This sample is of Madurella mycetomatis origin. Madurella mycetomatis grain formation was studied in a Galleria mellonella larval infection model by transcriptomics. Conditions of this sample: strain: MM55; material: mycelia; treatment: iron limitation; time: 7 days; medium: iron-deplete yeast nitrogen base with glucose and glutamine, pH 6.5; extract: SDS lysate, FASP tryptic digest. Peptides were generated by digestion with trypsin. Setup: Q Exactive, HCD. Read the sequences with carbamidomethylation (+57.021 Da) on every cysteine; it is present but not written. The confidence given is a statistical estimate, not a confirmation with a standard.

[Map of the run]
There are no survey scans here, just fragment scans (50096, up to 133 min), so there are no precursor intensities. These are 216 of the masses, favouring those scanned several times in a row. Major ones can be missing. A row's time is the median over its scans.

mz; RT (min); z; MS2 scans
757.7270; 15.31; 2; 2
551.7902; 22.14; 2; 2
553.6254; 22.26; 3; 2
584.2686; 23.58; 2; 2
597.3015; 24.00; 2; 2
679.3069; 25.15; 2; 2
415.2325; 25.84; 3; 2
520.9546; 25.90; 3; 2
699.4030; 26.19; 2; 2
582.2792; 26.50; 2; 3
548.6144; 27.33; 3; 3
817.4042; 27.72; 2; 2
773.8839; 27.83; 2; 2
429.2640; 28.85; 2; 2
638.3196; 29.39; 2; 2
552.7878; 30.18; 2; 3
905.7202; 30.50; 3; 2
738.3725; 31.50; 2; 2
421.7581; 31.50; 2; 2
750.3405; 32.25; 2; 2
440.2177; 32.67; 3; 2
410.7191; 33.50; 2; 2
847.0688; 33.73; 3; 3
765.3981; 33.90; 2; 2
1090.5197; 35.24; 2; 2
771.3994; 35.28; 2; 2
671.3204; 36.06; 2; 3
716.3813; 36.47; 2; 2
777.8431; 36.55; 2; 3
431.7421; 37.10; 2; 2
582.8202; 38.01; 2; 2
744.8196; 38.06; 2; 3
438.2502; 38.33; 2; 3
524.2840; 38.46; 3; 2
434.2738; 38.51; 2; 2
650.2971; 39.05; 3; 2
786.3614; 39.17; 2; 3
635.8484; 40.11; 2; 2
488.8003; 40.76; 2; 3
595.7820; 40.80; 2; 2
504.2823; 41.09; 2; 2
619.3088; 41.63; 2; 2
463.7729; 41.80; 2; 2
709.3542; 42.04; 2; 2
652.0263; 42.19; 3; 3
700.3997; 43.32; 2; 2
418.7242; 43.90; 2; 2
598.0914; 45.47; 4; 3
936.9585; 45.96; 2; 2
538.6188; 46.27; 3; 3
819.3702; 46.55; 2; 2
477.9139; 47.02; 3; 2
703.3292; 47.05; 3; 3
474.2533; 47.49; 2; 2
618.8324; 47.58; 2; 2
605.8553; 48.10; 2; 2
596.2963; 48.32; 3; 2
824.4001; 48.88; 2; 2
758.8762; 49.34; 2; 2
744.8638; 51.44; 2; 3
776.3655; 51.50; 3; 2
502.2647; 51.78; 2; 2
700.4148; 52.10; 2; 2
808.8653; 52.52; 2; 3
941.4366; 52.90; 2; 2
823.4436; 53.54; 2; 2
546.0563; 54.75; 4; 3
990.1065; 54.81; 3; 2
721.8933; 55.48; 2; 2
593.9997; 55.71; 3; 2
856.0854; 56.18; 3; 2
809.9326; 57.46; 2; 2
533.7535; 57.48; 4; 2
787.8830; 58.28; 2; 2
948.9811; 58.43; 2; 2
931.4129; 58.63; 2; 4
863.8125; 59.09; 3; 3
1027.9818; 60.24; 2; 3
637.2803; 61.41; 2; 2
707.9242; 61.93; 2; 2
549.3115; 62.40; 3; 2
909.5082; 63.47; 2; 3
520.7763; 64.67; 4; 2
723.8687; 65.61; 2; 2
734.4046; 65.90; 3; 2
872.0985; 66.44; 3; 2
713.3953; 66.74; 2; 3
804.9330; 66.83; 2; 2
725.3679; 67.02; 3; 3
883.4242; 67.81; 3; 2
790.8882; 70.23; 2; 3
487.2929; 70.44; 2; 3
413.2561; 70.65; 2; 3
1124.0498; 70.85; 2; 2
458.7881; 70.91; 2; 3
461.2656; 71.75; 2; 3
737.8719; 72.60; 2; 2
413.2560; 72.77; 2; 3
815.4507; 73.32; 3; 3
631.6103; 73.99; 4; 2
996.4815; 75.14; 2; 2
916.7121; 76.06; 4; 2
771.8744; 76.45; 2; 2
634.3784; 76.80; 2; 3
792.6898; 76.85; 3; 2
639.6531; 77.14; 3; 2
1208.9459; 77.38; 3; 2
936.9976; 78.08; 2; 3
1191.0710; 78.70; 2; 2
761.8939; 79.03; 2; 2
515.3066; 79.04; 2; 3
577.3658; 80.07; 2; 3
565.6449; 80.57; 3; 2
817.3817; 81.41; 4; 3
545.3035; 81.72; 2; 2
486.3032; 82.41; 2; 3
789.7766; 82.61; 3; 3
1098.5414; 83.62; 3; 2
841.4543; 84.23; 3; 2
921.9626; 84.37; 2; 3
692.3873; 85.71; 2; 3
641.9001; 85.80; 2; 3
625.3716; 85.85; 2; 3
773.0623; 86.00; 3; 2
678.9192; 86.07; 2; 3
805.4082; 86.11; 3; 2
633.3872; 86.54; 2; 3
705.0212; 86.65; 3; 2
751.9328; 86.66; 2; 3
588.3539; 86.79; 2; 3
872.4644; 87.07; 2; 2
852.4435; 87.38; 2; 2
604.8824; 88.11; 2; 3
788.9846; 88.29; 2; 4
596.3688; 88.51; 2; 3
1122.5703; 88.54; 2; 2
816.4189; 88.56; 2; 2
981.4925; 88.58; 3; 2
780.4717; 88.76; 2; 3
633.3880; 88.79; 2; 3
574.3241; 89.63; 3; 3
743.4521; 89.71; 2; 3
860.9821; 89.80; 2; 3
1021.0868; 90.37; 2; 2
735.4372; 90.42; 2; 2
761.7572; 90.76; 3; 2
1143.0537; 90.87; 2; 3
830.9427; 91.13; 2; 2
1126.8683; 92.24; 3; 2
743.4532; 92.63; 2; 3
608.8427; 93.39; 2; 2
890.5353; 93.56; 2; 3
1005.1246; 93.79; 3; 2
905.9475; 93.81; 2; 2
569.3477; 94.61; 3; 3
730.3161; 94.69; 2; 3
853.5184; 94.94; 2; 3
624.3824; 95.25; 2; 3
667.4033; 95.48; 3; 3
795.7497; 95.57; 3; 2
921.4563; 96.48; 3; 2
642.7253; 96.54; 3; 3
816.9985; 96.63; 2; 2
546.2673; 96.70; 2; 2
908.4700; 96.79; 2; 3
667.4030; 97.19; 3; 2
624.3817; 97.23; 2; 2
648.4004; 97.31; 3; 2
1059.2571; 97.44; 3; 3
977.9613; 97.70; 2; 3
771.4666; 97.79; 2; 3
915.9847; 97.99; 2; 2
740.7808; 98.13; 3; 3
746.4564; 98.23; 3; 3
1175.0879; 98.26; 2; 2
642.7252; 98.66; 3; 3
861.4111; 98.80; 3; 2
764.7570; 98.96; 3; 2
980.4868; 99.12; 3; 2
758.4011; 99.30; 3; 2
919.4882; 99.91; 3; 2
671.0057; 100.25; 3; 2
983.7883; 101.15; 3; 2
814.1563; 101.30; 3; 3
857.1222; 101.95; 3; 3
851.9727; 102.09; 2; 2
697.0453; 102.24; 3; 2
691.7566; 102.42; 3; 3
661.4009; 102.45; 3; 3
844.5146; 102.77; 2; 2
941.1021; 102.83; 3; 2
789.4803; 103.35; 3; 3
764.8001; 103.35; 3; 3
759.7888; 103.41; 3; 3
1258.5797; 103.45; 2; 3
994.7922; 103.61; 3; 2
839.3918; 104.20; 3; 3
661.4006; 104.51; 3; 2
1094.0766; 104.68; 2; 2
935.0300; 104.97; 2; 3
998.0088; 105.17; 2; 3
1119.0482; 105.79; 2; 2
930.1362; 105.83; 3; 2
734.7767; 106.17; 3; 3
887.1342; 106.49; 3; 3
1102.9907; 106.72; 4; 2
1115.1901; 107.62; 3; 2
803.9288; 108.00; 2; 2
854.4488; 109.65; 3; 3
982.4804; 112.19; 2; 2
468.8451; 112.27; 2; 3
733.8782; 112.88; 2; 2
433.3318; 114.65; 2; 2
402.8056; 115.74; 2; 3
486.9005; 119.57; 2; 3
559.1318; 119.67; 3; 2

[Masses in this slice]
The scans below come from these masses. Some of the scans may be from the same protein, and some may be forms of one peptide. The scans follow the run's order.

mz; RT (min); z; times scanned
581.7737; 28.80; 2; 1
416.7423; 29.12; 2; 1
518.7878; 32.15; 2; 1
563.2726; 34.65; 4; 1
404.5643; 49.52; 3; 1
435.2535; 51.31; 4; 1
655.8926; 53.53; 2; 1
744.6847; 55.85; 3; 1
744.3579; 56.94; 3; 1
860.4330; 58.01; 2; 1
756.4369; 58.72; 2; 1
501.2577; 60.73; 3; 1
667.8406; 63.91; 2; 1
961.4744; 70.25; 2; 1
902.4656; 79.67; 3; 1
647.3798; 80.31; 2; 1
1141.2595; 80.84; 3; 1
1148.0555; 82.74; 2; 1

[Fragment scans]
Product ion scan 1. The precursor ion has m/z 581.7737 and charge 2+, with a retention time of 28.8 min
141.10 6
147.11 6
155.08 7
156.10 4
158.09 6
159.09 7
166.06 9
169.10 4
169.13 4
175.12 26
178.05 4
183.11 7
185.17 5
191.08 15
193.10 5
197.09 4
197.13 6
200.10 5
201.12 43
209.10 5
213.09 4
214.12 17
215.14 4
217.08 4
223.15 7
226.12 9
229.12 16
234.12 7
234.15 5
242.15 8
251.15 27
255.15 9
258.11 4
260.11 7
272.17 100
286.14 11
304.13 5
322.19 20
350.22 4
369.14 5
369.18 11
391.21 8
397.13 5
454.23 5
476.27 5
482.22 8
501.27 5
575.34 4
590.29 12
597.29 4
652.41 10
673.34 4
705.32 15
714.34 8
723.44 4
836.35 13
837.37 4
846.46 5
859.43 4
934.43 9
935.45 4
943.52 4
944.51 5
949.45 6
Assignments: {"272.17": "y(2)", "201.12": "a(2)", "175.12": "y(1)", "229.12": "b(2)", "286.14": "b(3)", "255.15": "y(2)-NH3", "934.43": "y(8)", "714.34": "y(6)", "158.09": "y(1)-NH3"}
Candidates, best first:
1) DLGYTEPDPR (confidence 0.65)
Source protein: Homoserine dehydrogenase (MMYC01_202756, A0A175WCR3), if the peptide is right

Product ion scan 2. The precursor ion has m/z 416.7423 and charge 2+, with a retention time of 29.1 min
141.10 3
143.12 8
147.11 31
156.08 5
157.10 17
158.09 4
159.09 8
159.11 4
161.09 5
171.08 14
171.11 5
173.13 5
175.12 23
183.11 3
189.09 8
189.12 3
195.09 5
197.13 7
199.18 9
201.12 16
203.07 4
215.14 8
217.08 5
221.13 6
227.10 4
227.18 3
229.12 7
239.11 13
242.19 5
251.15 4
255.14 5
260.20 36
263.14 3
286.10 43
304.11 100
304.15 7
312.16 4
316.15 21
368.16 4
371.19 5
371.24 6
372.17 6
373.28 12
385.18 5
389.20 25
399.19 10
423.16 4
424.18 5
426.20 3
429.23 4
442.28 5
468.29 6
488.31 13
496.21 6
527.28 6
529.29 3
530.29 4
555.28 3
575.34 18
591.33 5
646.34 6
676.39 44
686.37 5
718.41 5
Assignments: {"304.11": "int. TSD", "676.39": "y(6)", "286.10": "int. TSD-H2O", "260.20": "y(2)", "147.11": "y(1)", "316.15": "int. SDL", "575.34": "y(5)", "157.10": "b(2)", "488.31": "y(4)", "373.28": "y(3)", "242.19": "y(2)-H2O", "686.37": "b(7)", "429.23": "int. SDLL", "555.28": "b(6)-H2O"}
Candidates, best first:
1) GVTSDLLK (confidence 0.99)
Source protein: Homoserine dehydrogenase (MMYC01_202756, A0A175WCR3)

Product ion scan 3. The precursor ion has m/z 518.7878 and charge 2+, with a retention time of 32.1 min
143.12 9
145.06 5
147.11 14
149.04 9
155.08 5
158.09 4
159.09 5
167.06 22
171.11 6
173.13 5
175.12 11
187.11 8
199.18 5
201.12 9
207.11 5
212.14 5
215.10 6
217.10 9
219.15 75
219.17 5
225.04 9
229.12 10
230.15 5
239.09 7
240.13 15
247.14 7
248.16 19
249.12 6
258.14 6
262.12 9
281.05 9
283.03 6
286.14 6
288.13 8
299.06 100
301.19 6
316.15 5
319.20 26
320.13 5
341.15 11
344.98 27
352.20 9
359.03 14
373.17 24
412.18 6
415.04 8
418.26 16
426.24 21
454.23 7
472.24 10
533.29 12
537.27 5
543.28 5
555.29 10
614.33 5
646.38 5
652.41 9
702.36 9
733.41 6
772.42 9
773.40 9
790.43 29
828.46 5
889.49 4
Assignments: {"219.15": "a(2)", "790.43": "y(8)", "319.20": "y(3)", "373.17": "int. GSID", "248.16": "y(2)", "418.26": "y(4)", "147.11": "y(1)", "533.29": "y(5)", "772.42": "y(8)-H2O", "773.40": "y(8)-NH3", "247.14": "b(2)", "733.41": "y(7)", "301.19": "y(3)-H2O", "258.14": "y(5)-H2O^2", "286.14": "int. DVA", "230.15": "y(2)-H2O", "316.15": "int. SID", "646.38": "y(6)"}
Candidates, best first:
1) FVGSIDVATK (confidence 0.99)
Source protein: Homoserine dehydrogenase (MMYC01_202756, A0A175WCR3)

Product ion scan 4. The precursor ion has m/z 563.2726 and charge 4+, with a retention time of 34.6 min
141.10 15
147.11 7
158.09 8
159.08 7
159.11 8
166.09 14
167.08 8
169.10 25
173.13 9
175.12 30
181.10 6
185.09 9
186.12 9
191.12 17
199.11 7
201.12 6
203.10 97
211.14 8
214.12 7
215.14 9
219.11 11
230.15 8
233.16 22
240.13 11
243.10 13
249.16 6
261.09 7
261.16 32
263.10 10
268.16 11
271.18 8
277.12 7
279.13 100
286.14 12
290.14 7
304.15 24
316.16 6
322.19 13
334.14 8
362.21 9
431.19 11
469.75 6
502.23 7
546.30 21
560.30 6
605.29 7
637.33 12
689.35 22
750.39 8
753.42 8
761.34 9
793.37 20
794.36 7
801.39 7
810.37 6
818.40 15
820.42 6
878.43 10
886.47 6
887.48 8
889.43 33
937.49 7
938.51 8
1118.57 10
Assignments: {"889.43": "y(8)", "689.35": "y(6)", "818.40": "y(7)", "1118.57": "y(10)", "186.12": "y(2)-H2O", "211.14": "b(2)", "147.11": "y(1)"}
Candidates, best first:
1) LPAFDAQMEETKAEAEREGK (confidence 0.90)
Source protein: Homoserine dehydrogenase (MMYC01_202756, A0A175WCR3)

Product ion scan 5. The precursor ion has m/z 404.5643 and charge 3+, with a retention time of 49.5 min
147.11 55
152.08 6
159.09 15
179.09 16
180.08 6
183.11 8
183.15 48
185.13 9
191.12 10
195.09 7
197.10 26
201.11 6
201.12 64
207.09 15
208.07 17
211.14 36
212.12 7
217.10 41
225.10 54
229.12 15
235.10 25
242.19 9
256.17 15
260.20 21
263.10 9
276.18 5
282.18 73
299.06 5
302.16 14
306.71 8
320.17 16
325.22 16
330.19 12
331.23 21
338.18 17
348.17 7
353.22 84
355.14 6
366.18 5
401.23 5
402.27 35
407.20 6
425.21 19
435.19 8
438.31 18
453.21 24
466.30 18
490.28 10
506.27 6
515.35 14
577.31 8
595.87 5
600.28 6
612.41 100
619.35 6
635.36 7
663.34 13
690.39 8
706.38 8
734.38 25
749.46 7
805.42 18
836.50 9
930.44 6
Assignments: {"612.41": "y(6)", "353.22": "int. PIAA", "282.18": "int. PIA", "147.11": "y(1)", "402.27": "y(4)", "235.10": "a(2)", "453.21": "int. DLSH", "331.23": "y(3)", "260.20": "y(2)", "466.30": "int. PIAAL", "338.18": "int. LSH", "320.17": "int. LSH-H2O", "256.17": "int. IAA", "515.35": "y(5)", "242.19": "y(2)-H2O", "263.10": "b(2)", "836.50": "y(8)", "306.71": "y(6)^2", "749.46": "y(7)", "600.28": "b(5)"}
Candidates, best first:
1) FDLSHPIAALK (confidence 0.99)
Source protein: Homoserine dehydrogenase (MMYC01_202756, A0A175WCR3)

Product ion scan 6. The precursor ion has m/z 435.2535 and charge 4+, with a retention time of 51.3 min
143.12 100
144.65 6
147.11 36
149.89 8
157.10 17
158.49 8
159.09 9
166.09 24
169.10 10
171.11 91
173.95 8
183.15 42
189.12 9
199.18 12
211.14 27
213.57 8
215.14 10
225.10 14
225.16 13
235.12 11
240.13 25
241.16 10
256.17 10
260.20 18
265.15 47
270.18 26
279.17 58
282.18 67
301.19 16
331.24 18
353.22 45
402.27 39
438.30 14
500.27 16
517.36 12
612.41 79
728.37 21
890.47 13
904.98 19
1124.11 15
Relative to scan 5, the neutral mass is about 526.31 Da heavier. Recurring here: that scan's y(1), y(2), y(3), y(4) and y(6).
Assignments: {"612.41": "y(6)", "282.18": "int. PIA", "353.22": "int. PIAA", "402.27": "y(4)", "147.11": "y(1)", "270.18": "b(3)", "331.24": "y(3)", "260.20": "y(2)", "157.10": "b(2)", "256.17": "int. IAA"}
Candidates, best first:
1) VGLEKFDLSHPIAALK (confidence 0.90)
Source protein: Homoserine dehydrogenase (MMYC01_202756, A0A175WCR3)

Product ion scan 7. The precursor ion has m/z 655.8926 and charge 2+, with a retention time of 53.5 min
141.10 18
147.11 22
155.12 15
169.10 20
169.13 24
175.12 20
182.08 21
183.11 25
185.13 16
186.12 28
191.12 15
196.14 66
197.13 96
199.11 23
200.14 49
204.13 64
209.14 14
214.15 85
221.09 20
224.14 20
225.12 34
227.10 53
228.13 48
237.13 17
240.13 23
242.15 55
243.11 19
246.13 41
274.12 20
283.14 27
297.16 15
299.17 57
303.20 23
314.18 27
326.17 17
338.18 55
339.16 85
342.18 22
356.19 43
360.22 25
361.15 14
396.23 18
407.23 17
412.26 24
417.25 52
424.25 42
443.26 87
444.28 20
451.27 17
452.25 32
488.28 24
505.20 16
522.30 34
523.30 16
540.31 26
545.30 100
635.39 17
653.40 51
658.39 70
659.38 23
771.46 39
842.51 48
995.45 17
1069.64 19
Assignments: {"545.30": "y(7)", "214.15": "a(2)", "339.16": "b(3)-NH3", "658.39": "y(8)", "204.13": "y(2)", "299.17": "int. NIA", "338.18": "b(3)-H2O", "242.15": "b(2)", "417.25": "y(5)", "653.40": "b(6)", "200.14": "int. IN-CO", "842.51": "y(10)", "228.13": "int. IN", "356.19": "b(3)", "225.12": "b(2)-NH3", "522.30": "b(5)-H2O", "452.25": "b(4)-NH3", "186.12": "y(2)-H2O", "540.31": "b(5)", "360.22": "y(4)", "488.28": "y(6)", "412.26": "int. INIA", "303.20": "y(3)", "147.11": "y(1)", "224.14": "b(2)-H2O", "243.11": "int. GAGG", "1069.64": "y(12)", "635.39": "b(6)-H2O", "451.27": "b(4)-H2O", "185.13": "int. IA"}
Candidates, best first:
1) QINIAIIGAGGVGK (confidence 0.99)
Source protein: Homoserine dehydrogenase (MMYC01_202756, A0A175WCR3)

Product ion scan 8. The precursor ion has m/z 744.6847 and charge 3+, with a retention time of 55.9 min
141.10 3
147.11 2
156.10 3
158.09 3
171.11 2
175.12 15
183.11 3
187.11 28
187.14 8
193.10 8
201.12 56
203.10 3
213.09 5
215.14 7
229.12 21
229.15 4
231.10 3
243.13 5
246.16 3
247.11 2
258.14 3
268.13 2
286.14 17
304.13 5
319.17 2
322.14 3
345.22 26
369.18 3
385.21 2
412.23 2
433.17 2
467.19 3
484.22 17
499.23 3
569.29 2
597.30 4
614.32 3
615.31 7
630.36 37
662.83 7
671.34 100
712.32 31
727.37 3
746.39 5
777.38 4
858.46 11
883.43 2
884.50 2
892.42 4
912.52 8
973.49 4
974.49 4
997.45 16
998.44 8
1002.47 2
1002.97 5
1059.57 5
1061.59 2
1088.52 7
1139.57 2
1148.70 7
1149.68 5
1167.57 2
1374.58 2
Assignments: {"671.34": "y(12)^2", "201.12": "a(2)", "630.36": "y(6)", "712.32": "int. PRDDLN(+0.98)", "345.22": "y(3)", "229.12": "b(2)", "484.22": "int. DPRD", "286.14": "b(3)", "175.12": "y(1)", "858.46": "y(8)", "662.83": "y(12)-NH3^2", "1088.52": "y(10)", "304.13": "int. GYT-H2O", "1002.97": "y(18)^2 13C", "213.09": "int. PD", "974.49": "y(9) 13C", "973.49": "y(9)", "892.42": "y(16)^2", "597.30": "int. PRDDL", "777.38": "y(14)^2", "322.14": "int. GYT", "158.09": "y(1)-NH3", "246.16": "y(2)", "203.10": "int. TE-CO", "258.14": "a(3)", "231.10": "int. TE", "727.37": "y(7)-H2O", "1374.58": "b(12)", "385.21": "int. GLDV", "1002.47": "y(18)^2", "171.11": "int. LG", "268.13": "b(3)-H2O", "883.43": "y(16)-H2O^2"}
Candidates, best first:
1) DLGYTEPDPRDDLN(+0.98)GLDVAR (confidence 0.98)
Source protein: Homoserine dehydrogenase (MMYC01_202756, A0A175WCR3)

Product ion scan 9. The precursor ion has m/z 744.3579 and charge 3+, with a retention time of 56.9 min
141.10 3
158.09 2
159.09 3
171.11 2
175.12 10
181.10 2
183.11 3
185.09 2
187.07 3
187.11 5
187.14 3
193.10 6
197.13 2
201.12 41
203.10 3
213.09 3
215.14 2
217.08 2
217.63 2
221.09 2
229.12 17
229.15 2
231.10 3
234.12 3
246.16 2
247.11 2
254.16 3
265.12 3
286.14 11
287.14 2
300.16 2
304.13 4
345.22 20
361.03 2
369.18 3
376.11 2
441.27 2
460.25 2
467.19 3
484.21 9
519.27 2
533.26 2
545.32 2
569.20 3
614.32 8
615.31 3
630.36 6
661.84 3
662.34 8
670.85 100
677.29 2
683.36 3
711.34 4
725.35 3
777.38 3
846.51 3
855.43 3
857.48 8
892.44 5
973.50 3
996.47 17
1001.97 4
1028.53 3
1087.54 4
Against scan 8, the neutral mass is about 0.98 Da lighter. Recurring here: that scan's b(2), b(3), y(1), y(2), y(3) and y(6). Shifted by that mass, divided by the ion's charge: that scan's y(8) to 857.48, y(10) to 1087.54, y(12)^2 to 670.85, y(18)^2 to 1001.97.
Assignments: {"670.85": "y(12)^2", "201.12": "a(2)", "345.22": "y(3)", "229.12": "b(2)", "286.14": "b(3)", "175.12": "y(1)", "484.21": "int. DPRD", "857.48": "y(8)", "662.34": "y(12)-NH3^2", "630.36": "y(6)", "193.10": "int. GY-CO", "1001.97": "y(18)^2", "1087.54": "y(10)", "711.34": "int. PRDDLN", "254.16": "int. PR", "203.10": "int. TE-CO", "661.84": "y(12)-H2O^2", "231.10": "int. TE", "213.09": "int. PD", "265.12": "int. YT", "460.25": "y(4)", "247.11": "int. YT-H2O", "221.09": "int. GY", "171.11": "int. LG", "158.09": "y(1)-NH3", "246.16": "y(2)", "185.09": "int. PD-CO"}
Candidates, best first:
1) DLGYTEPDPRDDLNGLDVAR (confidence 0.99)
Source protein: Homoserine dehydrogenase (MMYC01_202756, A0A175WCR3)

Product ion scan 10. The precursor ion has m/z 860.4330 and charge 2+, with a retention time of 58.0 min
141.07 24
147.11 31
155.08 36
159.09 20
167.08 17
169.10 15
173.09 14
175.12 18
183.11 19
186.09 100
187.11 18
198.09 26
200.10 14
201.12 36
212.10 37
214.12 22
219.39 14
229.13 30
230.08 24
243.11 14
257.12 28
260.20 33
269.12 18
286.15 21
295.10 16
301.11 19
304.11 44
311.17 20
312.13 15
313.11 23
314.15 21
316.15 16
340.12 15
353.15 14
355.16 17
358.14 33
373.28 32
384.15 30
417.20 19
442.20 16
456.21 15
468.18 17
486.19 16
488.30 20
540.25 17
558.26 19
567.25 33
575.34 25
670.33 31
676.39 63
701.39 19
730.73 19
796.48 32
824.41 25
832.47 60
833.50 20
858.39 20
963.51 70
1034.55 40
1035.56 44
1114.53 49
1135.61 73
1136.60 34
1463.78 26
Against scan 2, the neutral mass is about 887.38 Da heavier. Shared peaks include that scan's y(1), y(2), y(3), y(4), y(5) and y(6).
Assignments: {"186.09": "b(3)", "1135.61": "y(11)", "963.51": "y(9)", "676.39": "y(6)", "832.47": "y(8)", "1035.56": "y(10) 13C", "304.11": "int. TSD", "1034.55": "y(10)", "260.20": "y(2)", "567.25": "b(8)-H2O", "373.28": "y(3)", "147.11": "y(1)", "229.13": "a(4)", "257.12": "b(4)", "575.34": "y(5)", "230.08": "int. GGD", "314.15": "b(5)", "286.15": "a(5)", "488.30": "y(4)", "417.20": "int. TSDL", "301.11": "int. AGGD", "468.18": "b(7)-H2O", "486.19": "b(7)", "353.15": "b(6)-H2O", "243.11": "int. GAGG", "200.10": "int. AGA"}
Candidates, best first:
1) GAGAGGDVTAMGVTSDLLK (confidence 0.99)
Source protein: Homoserine dehydrogenase (MMYC01_202756, A0A175WCR3)

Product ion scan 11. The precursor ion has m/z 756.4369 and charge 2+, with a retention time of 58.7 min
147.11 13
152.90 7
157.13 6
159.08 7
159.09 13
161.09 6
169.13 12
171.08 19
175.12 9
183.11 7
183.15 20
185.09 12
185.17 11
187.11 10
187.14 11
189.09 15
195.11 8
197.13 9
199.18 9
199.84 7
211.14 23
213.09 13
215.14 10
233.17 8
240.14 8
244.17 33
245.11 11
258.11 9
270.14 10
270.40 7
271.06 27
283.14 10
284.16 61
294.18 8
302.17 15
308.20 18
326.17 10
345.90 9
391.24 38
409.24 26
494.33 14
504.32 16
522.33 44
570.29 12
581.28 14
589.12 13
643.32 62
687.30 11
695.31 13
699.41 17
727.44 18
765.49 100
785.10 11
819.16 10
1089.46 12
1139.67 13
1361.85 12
Assignments: {"765.49": "y(7)", "284.16": "b(3)-H2O", "522.33": "int. PPLTL", "244.17": "y(2)", "409.24": "int. PPLT", "171.08": "b(2)-H2O", "308.20": "int. LPP", "302.17": "b(3)", "189.09": "b(2)", "147.11": "y(1)", "1139.67": "y(11)", "161.09": "a(2)"}
Candidates, best first:
1) STLASSSLPPLTLPK (confidence 0.85)
Source protein: Homoserine dehydrogenase (MMYC01_202756, A0A175WCR3)

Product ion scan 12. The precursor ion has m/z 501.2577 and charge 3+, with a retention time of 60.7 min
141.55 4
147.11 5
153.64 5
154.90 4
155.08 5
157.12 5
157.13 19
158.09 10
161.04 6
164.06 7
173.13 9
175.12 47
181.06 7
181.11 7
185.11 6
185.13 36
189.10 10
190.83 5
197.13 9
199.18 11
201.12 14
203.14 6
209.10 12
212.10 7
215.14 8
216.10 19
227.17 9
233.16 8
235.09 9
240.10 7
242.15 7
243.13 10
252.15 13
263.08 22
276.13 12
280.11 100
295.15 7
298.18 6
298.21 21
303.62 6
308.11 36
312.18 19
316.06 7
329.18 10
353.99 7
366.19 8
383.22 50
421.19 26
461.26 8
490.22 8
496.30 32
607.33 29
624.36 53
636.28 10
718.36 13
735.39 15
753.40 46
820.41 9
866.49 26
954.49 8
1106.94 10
Assignments: {"280.11": "a(2)", "624.36": "y(5)", "383.22": "y(3)", "175.12": "y(1)", "753.40": "y(6)", "308.11": "b(2)", "185.13": "int. LA", "496.30": "y(4)", "607.33": "y(5)-NH3", "421.19": "b(3)", "866.49": "y(7)", "312.18": "y(2)", "216.10": "int. SQ", "157.13": "int. LA-CO", "735.39": "y(6)-H2O", "201.12": "int. LS", "209.10": "int. AH", "329.18": "int. LSQ", "158.09": "y(1)-NH3", "243.13": "int. LE", "636.28": "b(5)", "173.13": "int. LS-CO", "215.14": "int. LE-CO", "490.22": "b(4)-H2O", "366.19": "y(3)-NH3", "181.11": "int. AH-CO", "295.15": "y(2)-NH3", "242.15": "int. QL"}
Candidates, best first:
1) CFLSQLEQLAHR (confidence 0.99)
Source protein: Homoserine dehydrogenase (MMYC01_202756, A0A175WCR3)

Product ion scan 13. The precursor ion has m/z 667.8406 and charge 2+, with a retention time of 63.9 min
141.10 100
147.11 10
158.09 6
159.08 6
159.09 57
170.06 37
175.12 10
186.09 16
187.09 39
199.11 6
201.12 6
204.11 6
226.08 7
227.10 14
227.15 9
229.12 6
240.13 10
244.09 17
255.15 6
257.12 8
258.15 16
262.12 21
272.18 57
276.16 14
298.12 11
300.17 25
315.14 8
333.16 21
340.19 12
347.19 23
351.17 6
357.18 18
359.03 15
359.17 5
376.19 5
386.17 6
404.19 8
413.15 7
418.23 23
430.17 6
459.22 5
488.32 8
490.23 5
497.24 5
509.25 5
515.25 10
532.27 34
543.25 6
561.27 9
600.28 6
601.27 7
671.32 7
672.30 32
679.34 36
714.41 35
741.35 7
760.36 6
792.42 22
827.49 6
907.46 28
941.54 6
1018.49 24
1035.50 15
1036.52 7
Assignments: {"272.18": "a(2)", "159.09": "immonium W", "679.34": "y(6)", "532.27": "y(5)", "907.46": "y(8)", "300.17": "b(2)", "1018.49": "y(9)-NH3", "347.19": "y(3)", "418.23": "y(4)", "792.42": "y(7)", "333.16": "int. FNA", "262.12": "int. FN", "357.18": "int. QDI", "244.09": "int. QD", "186.09": "int. NA", "258.15": "y(2)-H2O", "1035.50": "y(9)", "276.16": "y(2)", "147.11": "y(1)", "515.25": "y(5)-NH3", "315.14": "int. WQ", "257.12": "int. NAA", "404.19": "int. FNAA", "229.12": "int. DI", "543.25": "b(4)", "386.17": "int. NAAE", "430.17": "int. WQD", "201.12": "int. DI-CO", "158.09": "int. NA-CO", "490.23": "int. DIFN", "509.25": "y(9)-H2O^2"}
Candidates, best first:
1) LWQDIFNAAEK (confidence 0.99)
Source protein: Homoserine dehydrogenase (MMYC01_202756, A0A175WCR3)

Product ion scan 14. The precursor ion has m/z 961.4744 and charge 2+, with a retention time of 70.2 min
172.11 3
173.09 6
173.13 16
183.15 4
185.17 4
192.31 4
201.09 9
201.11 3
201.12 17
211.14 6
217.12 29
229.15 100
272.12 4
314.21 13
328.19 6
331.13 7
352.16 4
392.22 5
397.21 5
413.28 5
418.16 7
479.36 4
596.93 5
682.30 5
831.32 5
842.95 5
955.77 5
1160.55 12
Assignments: {"229.15": "y(2)", "201.12": "b(2)", "173.13": "a(2)", "314.21": "b(3)", "1160.55": "b(11)", "201.09": "int. AE", "418.16": "int. DNTS", "331.13": "int. DNT", "211.14": "y(2)-H2O", "173.09": "int. AE-CO", "328.19": "int. LVD", "392.22": "y(3)", "413.28": "b(4)", "272.12": "int. AEA"}
Candidates, best first:
1) TVLVDNTSSQDVAEAYPL (confidence 0.90)
Source protein: Homoserine dehydrogenase (MMYC01_202756, A0A175WCR3)

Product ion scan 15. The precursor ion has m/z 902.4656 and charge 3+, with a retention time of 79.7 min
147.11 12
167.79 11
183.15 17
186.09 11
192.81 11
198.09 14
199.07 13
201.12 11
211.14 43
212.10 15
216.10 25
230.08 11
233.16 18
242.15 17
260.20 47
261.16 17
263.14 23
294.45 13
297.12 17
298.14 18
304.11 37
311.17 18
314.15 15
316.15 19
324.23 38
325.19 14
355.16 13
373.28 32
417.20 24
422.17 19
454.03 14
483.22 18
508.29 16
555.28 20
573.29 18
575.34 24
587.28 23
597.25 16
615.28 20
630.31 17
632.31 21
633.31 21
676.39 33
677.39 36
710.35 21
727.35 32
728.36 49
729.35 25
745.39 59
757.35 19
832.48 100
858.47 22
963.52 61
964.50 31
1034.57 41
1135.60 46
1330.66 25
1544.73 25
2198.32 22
Relative to scan 10, the neutral mass is about 985.52 Da heavier. Shared peaks include scan 10's y(2), y(3), y(5), y(6), y(8), y(9), y(10) and y(11).
Assignments: {"832.48": "y(8)", "963.52": "y(9)", "745.39": "b(7)", "728.36": "b(7)-NH3", "260.20": "y(2)", "1135.60": "y(11)", "1034.57": "y(10)", "324.23": "int. PLI", "304.11": "int. TSD", "676.39": "y(6)", "373.28": "y(3)", "575.34": "y(5)", "417.20": "int. TSDL", "858.47": "b(8)", "632.31": "b(6)", "615.28": "b(6)-NH3", "422.17": "b(4)", "316.15": "int. DVT", "298.14": "int. DVT-H2O", "314.15": "int. QGAG", "325.19": "int. NPL", "147.11": "y(1)", "230.08": "int. GGD", "186.09": "int. GAG"}
Candidates, best first:
1) YGSNPLIIQGAGAGGDVTAMGVTSDLLK (confidence 0.90)
Source protein: Homoserine dehydrogenase (MMYC01_202756, A0A175WCR3)

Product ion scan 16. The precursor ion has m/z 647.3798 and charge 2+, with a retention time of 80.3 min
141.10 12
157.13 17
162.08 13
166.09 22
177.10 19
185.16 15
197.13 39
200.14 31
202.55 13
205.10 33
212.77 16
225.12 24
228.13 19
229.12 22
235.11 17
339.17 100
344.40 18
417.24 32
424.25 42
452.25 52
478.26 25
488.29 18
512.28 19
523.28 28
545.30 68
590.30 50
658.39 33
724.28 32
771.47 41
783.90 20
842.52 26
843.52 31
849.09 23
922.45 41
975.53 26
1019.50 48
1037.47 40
Compared with scan 7, the neutral mass is about 17.03 Da lighter. Recurring here: scan 7's y(5), y(6), y(7), y(8) and y(10). Shifted by that mass: that scan's b(2) to 225.12, b(3) to 339.17, b(5) to 523.28.
Assignments: {"339.17": "b(3)", "545.30": "y(7)", "452.25": "b(4)", "424.25": "a(4)", "771.47": "y(9)", "197.13": "a(2)", "658.39": "y(8)", "417.24": "y(5)", "200.14": "int. IN-CO", "523.28": "b(5)", "842.52": "y(10)", "225.12": "b(2)", "228.13": "int. IN", "488.29": "y(6)"}
Candidates, best first:
1) (-17.03)-QINIAIIGAGGVGK (confidence 0.99)
Source protein: Homoserine dehydrogenase (MMYC01_202756, A0A175WCR3)

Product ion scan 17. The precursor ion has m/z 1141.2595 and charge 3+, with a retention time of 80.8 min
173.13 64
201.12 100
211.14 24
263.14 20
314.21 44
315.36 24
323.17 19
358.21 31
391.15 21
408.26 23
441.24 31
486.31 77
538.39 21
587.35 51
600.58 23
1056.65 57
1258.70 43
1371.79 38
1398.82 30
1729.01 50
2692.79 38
Compared with scan 14, this peptide measures about 1499.82 Da heavier. The peaks in common include that scan's b(2) and b(3). Shifted by that mass: scan 14's y(2) to 1729.01 (y(16) here).
Assignments: {"201.12": "b(2)", "486.31": "y(4)", "173.13": "a(2)", "1056.65": "y(10)", "587.35": "y(5)", "1729.01": "y(16)", "314.21": "b(3)", "1258.70": "y(12)", "1371.79": "y(13)", "441.24": "int. TPNK", "211.14": "int. PL"}
Candidates, best first:
1) TVLVDNTSSQDVAEAYPLFLSN(+0.98)GISIVTPNKK (confidence 0.90)
Source protein: Homoserine dehydrogenase (MMYC01_202756, A0A175WCR3)

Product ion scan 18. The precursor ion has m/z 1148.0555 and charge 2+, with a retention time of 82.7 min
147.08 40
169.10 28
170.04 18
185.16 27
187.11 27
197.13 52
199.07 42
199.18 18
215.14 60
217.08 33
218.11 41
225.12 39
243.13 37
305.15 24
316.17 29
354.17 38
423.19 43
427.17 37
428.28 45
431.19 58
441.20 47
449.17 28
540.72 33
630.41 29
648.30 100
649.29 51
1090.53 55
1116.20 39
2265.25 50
Assignments: {"648.30": "y(6)", "215.14": "a(2)", "431.19": "int. PAFD", "441.20": "b(4)-H2O", "218.11": "y(2)", "147.08": "y(1)", "225.12": "b(2)-H2O", "354.17": "b(3)-H2O", "243.13": "b(2)", "316.17": "int. PAF", "449.17": "int. GDEF"}
Candidates, best first:
1) ELESVASGDEFLEKLPAFDAQ (confidence 0.60)
Source protein: Homoserine dehydrogenase (MMYC01_202756, A0A175WCR3), if the peptide is right

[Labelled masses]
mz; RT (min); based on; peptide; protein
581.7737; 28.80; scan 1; DLGYTEPDPR (uncertain); Homoserine dehydrogenase (A0A175WCR3), if the peptide is right
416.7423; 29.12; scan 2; GVTSDLLK; Homoserine dehydrogenase (A0A175WCR3)
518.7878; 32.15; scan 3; FVGSIDVATK; Homoserine dehydrogenase (A0A175WCR3)
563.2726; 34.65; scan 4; LPAFDAQMEETKAEAEREGK; Homoserine dehydrogenase (A0A175WCR3)
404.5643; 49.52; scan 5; FDLSHPIAALK; Homoserine dehydrogenase (A0A175WCR3)
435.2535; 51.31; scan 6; VGLEKFDLSHPIAALK; Homoserine dehydrogenase (A0A175WCR3)
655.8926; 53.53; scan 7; QINIAIIGAGGVGK; Homoserine dehydrogenase (A0A175WCR3)
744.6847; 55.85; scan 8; DLGYTEPDPRDDLN(+0.98)GLDVAR; Homoserine dehydrogenase (A0A175WCR3)
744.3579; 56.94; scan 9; DLGYTEPDPRDDLNGLDVAR; Homoserine dehydrogenase (A0A175WCR3)
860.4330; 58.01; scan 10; GAGAGGDVTAMGVTSDLLK; Homoserine dehydrogenase (A0A175WCR3)
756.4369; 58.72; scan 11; STLASSSLPPLTLPK; Homoserine dehydrogenase (A0A175WCR3)
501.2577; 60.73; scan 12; CFLSQLEQLAHR; Homoserine dehydrogenase (A0A175WCR3)
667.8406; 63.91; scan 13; LWQDIFNAAEK; Homoserine dehydrogenase (A0A175WCR3)
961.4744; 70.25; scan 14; TVLVDNTSSQDVAEAYPL; Homoserine dehydrogenase (A0A175WCR3)
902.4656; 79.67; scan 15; YGSNPLIIQGAGAGGDVTAMGVTSDLLK; Homoserine dehydrogenase (A0A175WCR3)
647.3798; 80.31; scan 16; (-17.03)-QINIAIIGAGGVGK; Homoserine dehydrogenase (A0A175WCR3)
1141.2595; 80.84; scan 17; TVLVDNTSSQDVAEAYPLFLSN(+0.98)GISIVTPNKK; Homoserine dehydrogenase (A0A175WCR3)
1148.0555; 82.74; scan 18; ELESVASGDEFLEKLPAFDAQ (uncertain); Homoserine dehydrogenase (A0A175WCR3), if the peptide is right

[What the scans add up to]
- Scans 2, 3, 4, 5, 6, 7, 8, 9, 10, 11, 12, 13, 14, 15, 16 and 17: 14 peptides of Homoserine dehydrogenase (MMYC01_202756, A0A175WCR3). These scans cover residues 6-31, 64-78, 90-121, 129-139, 207-226, 268-287, 291-300, 304-319 and 332-359 of its 365 residues. Scans 1 and 18 may belong here too.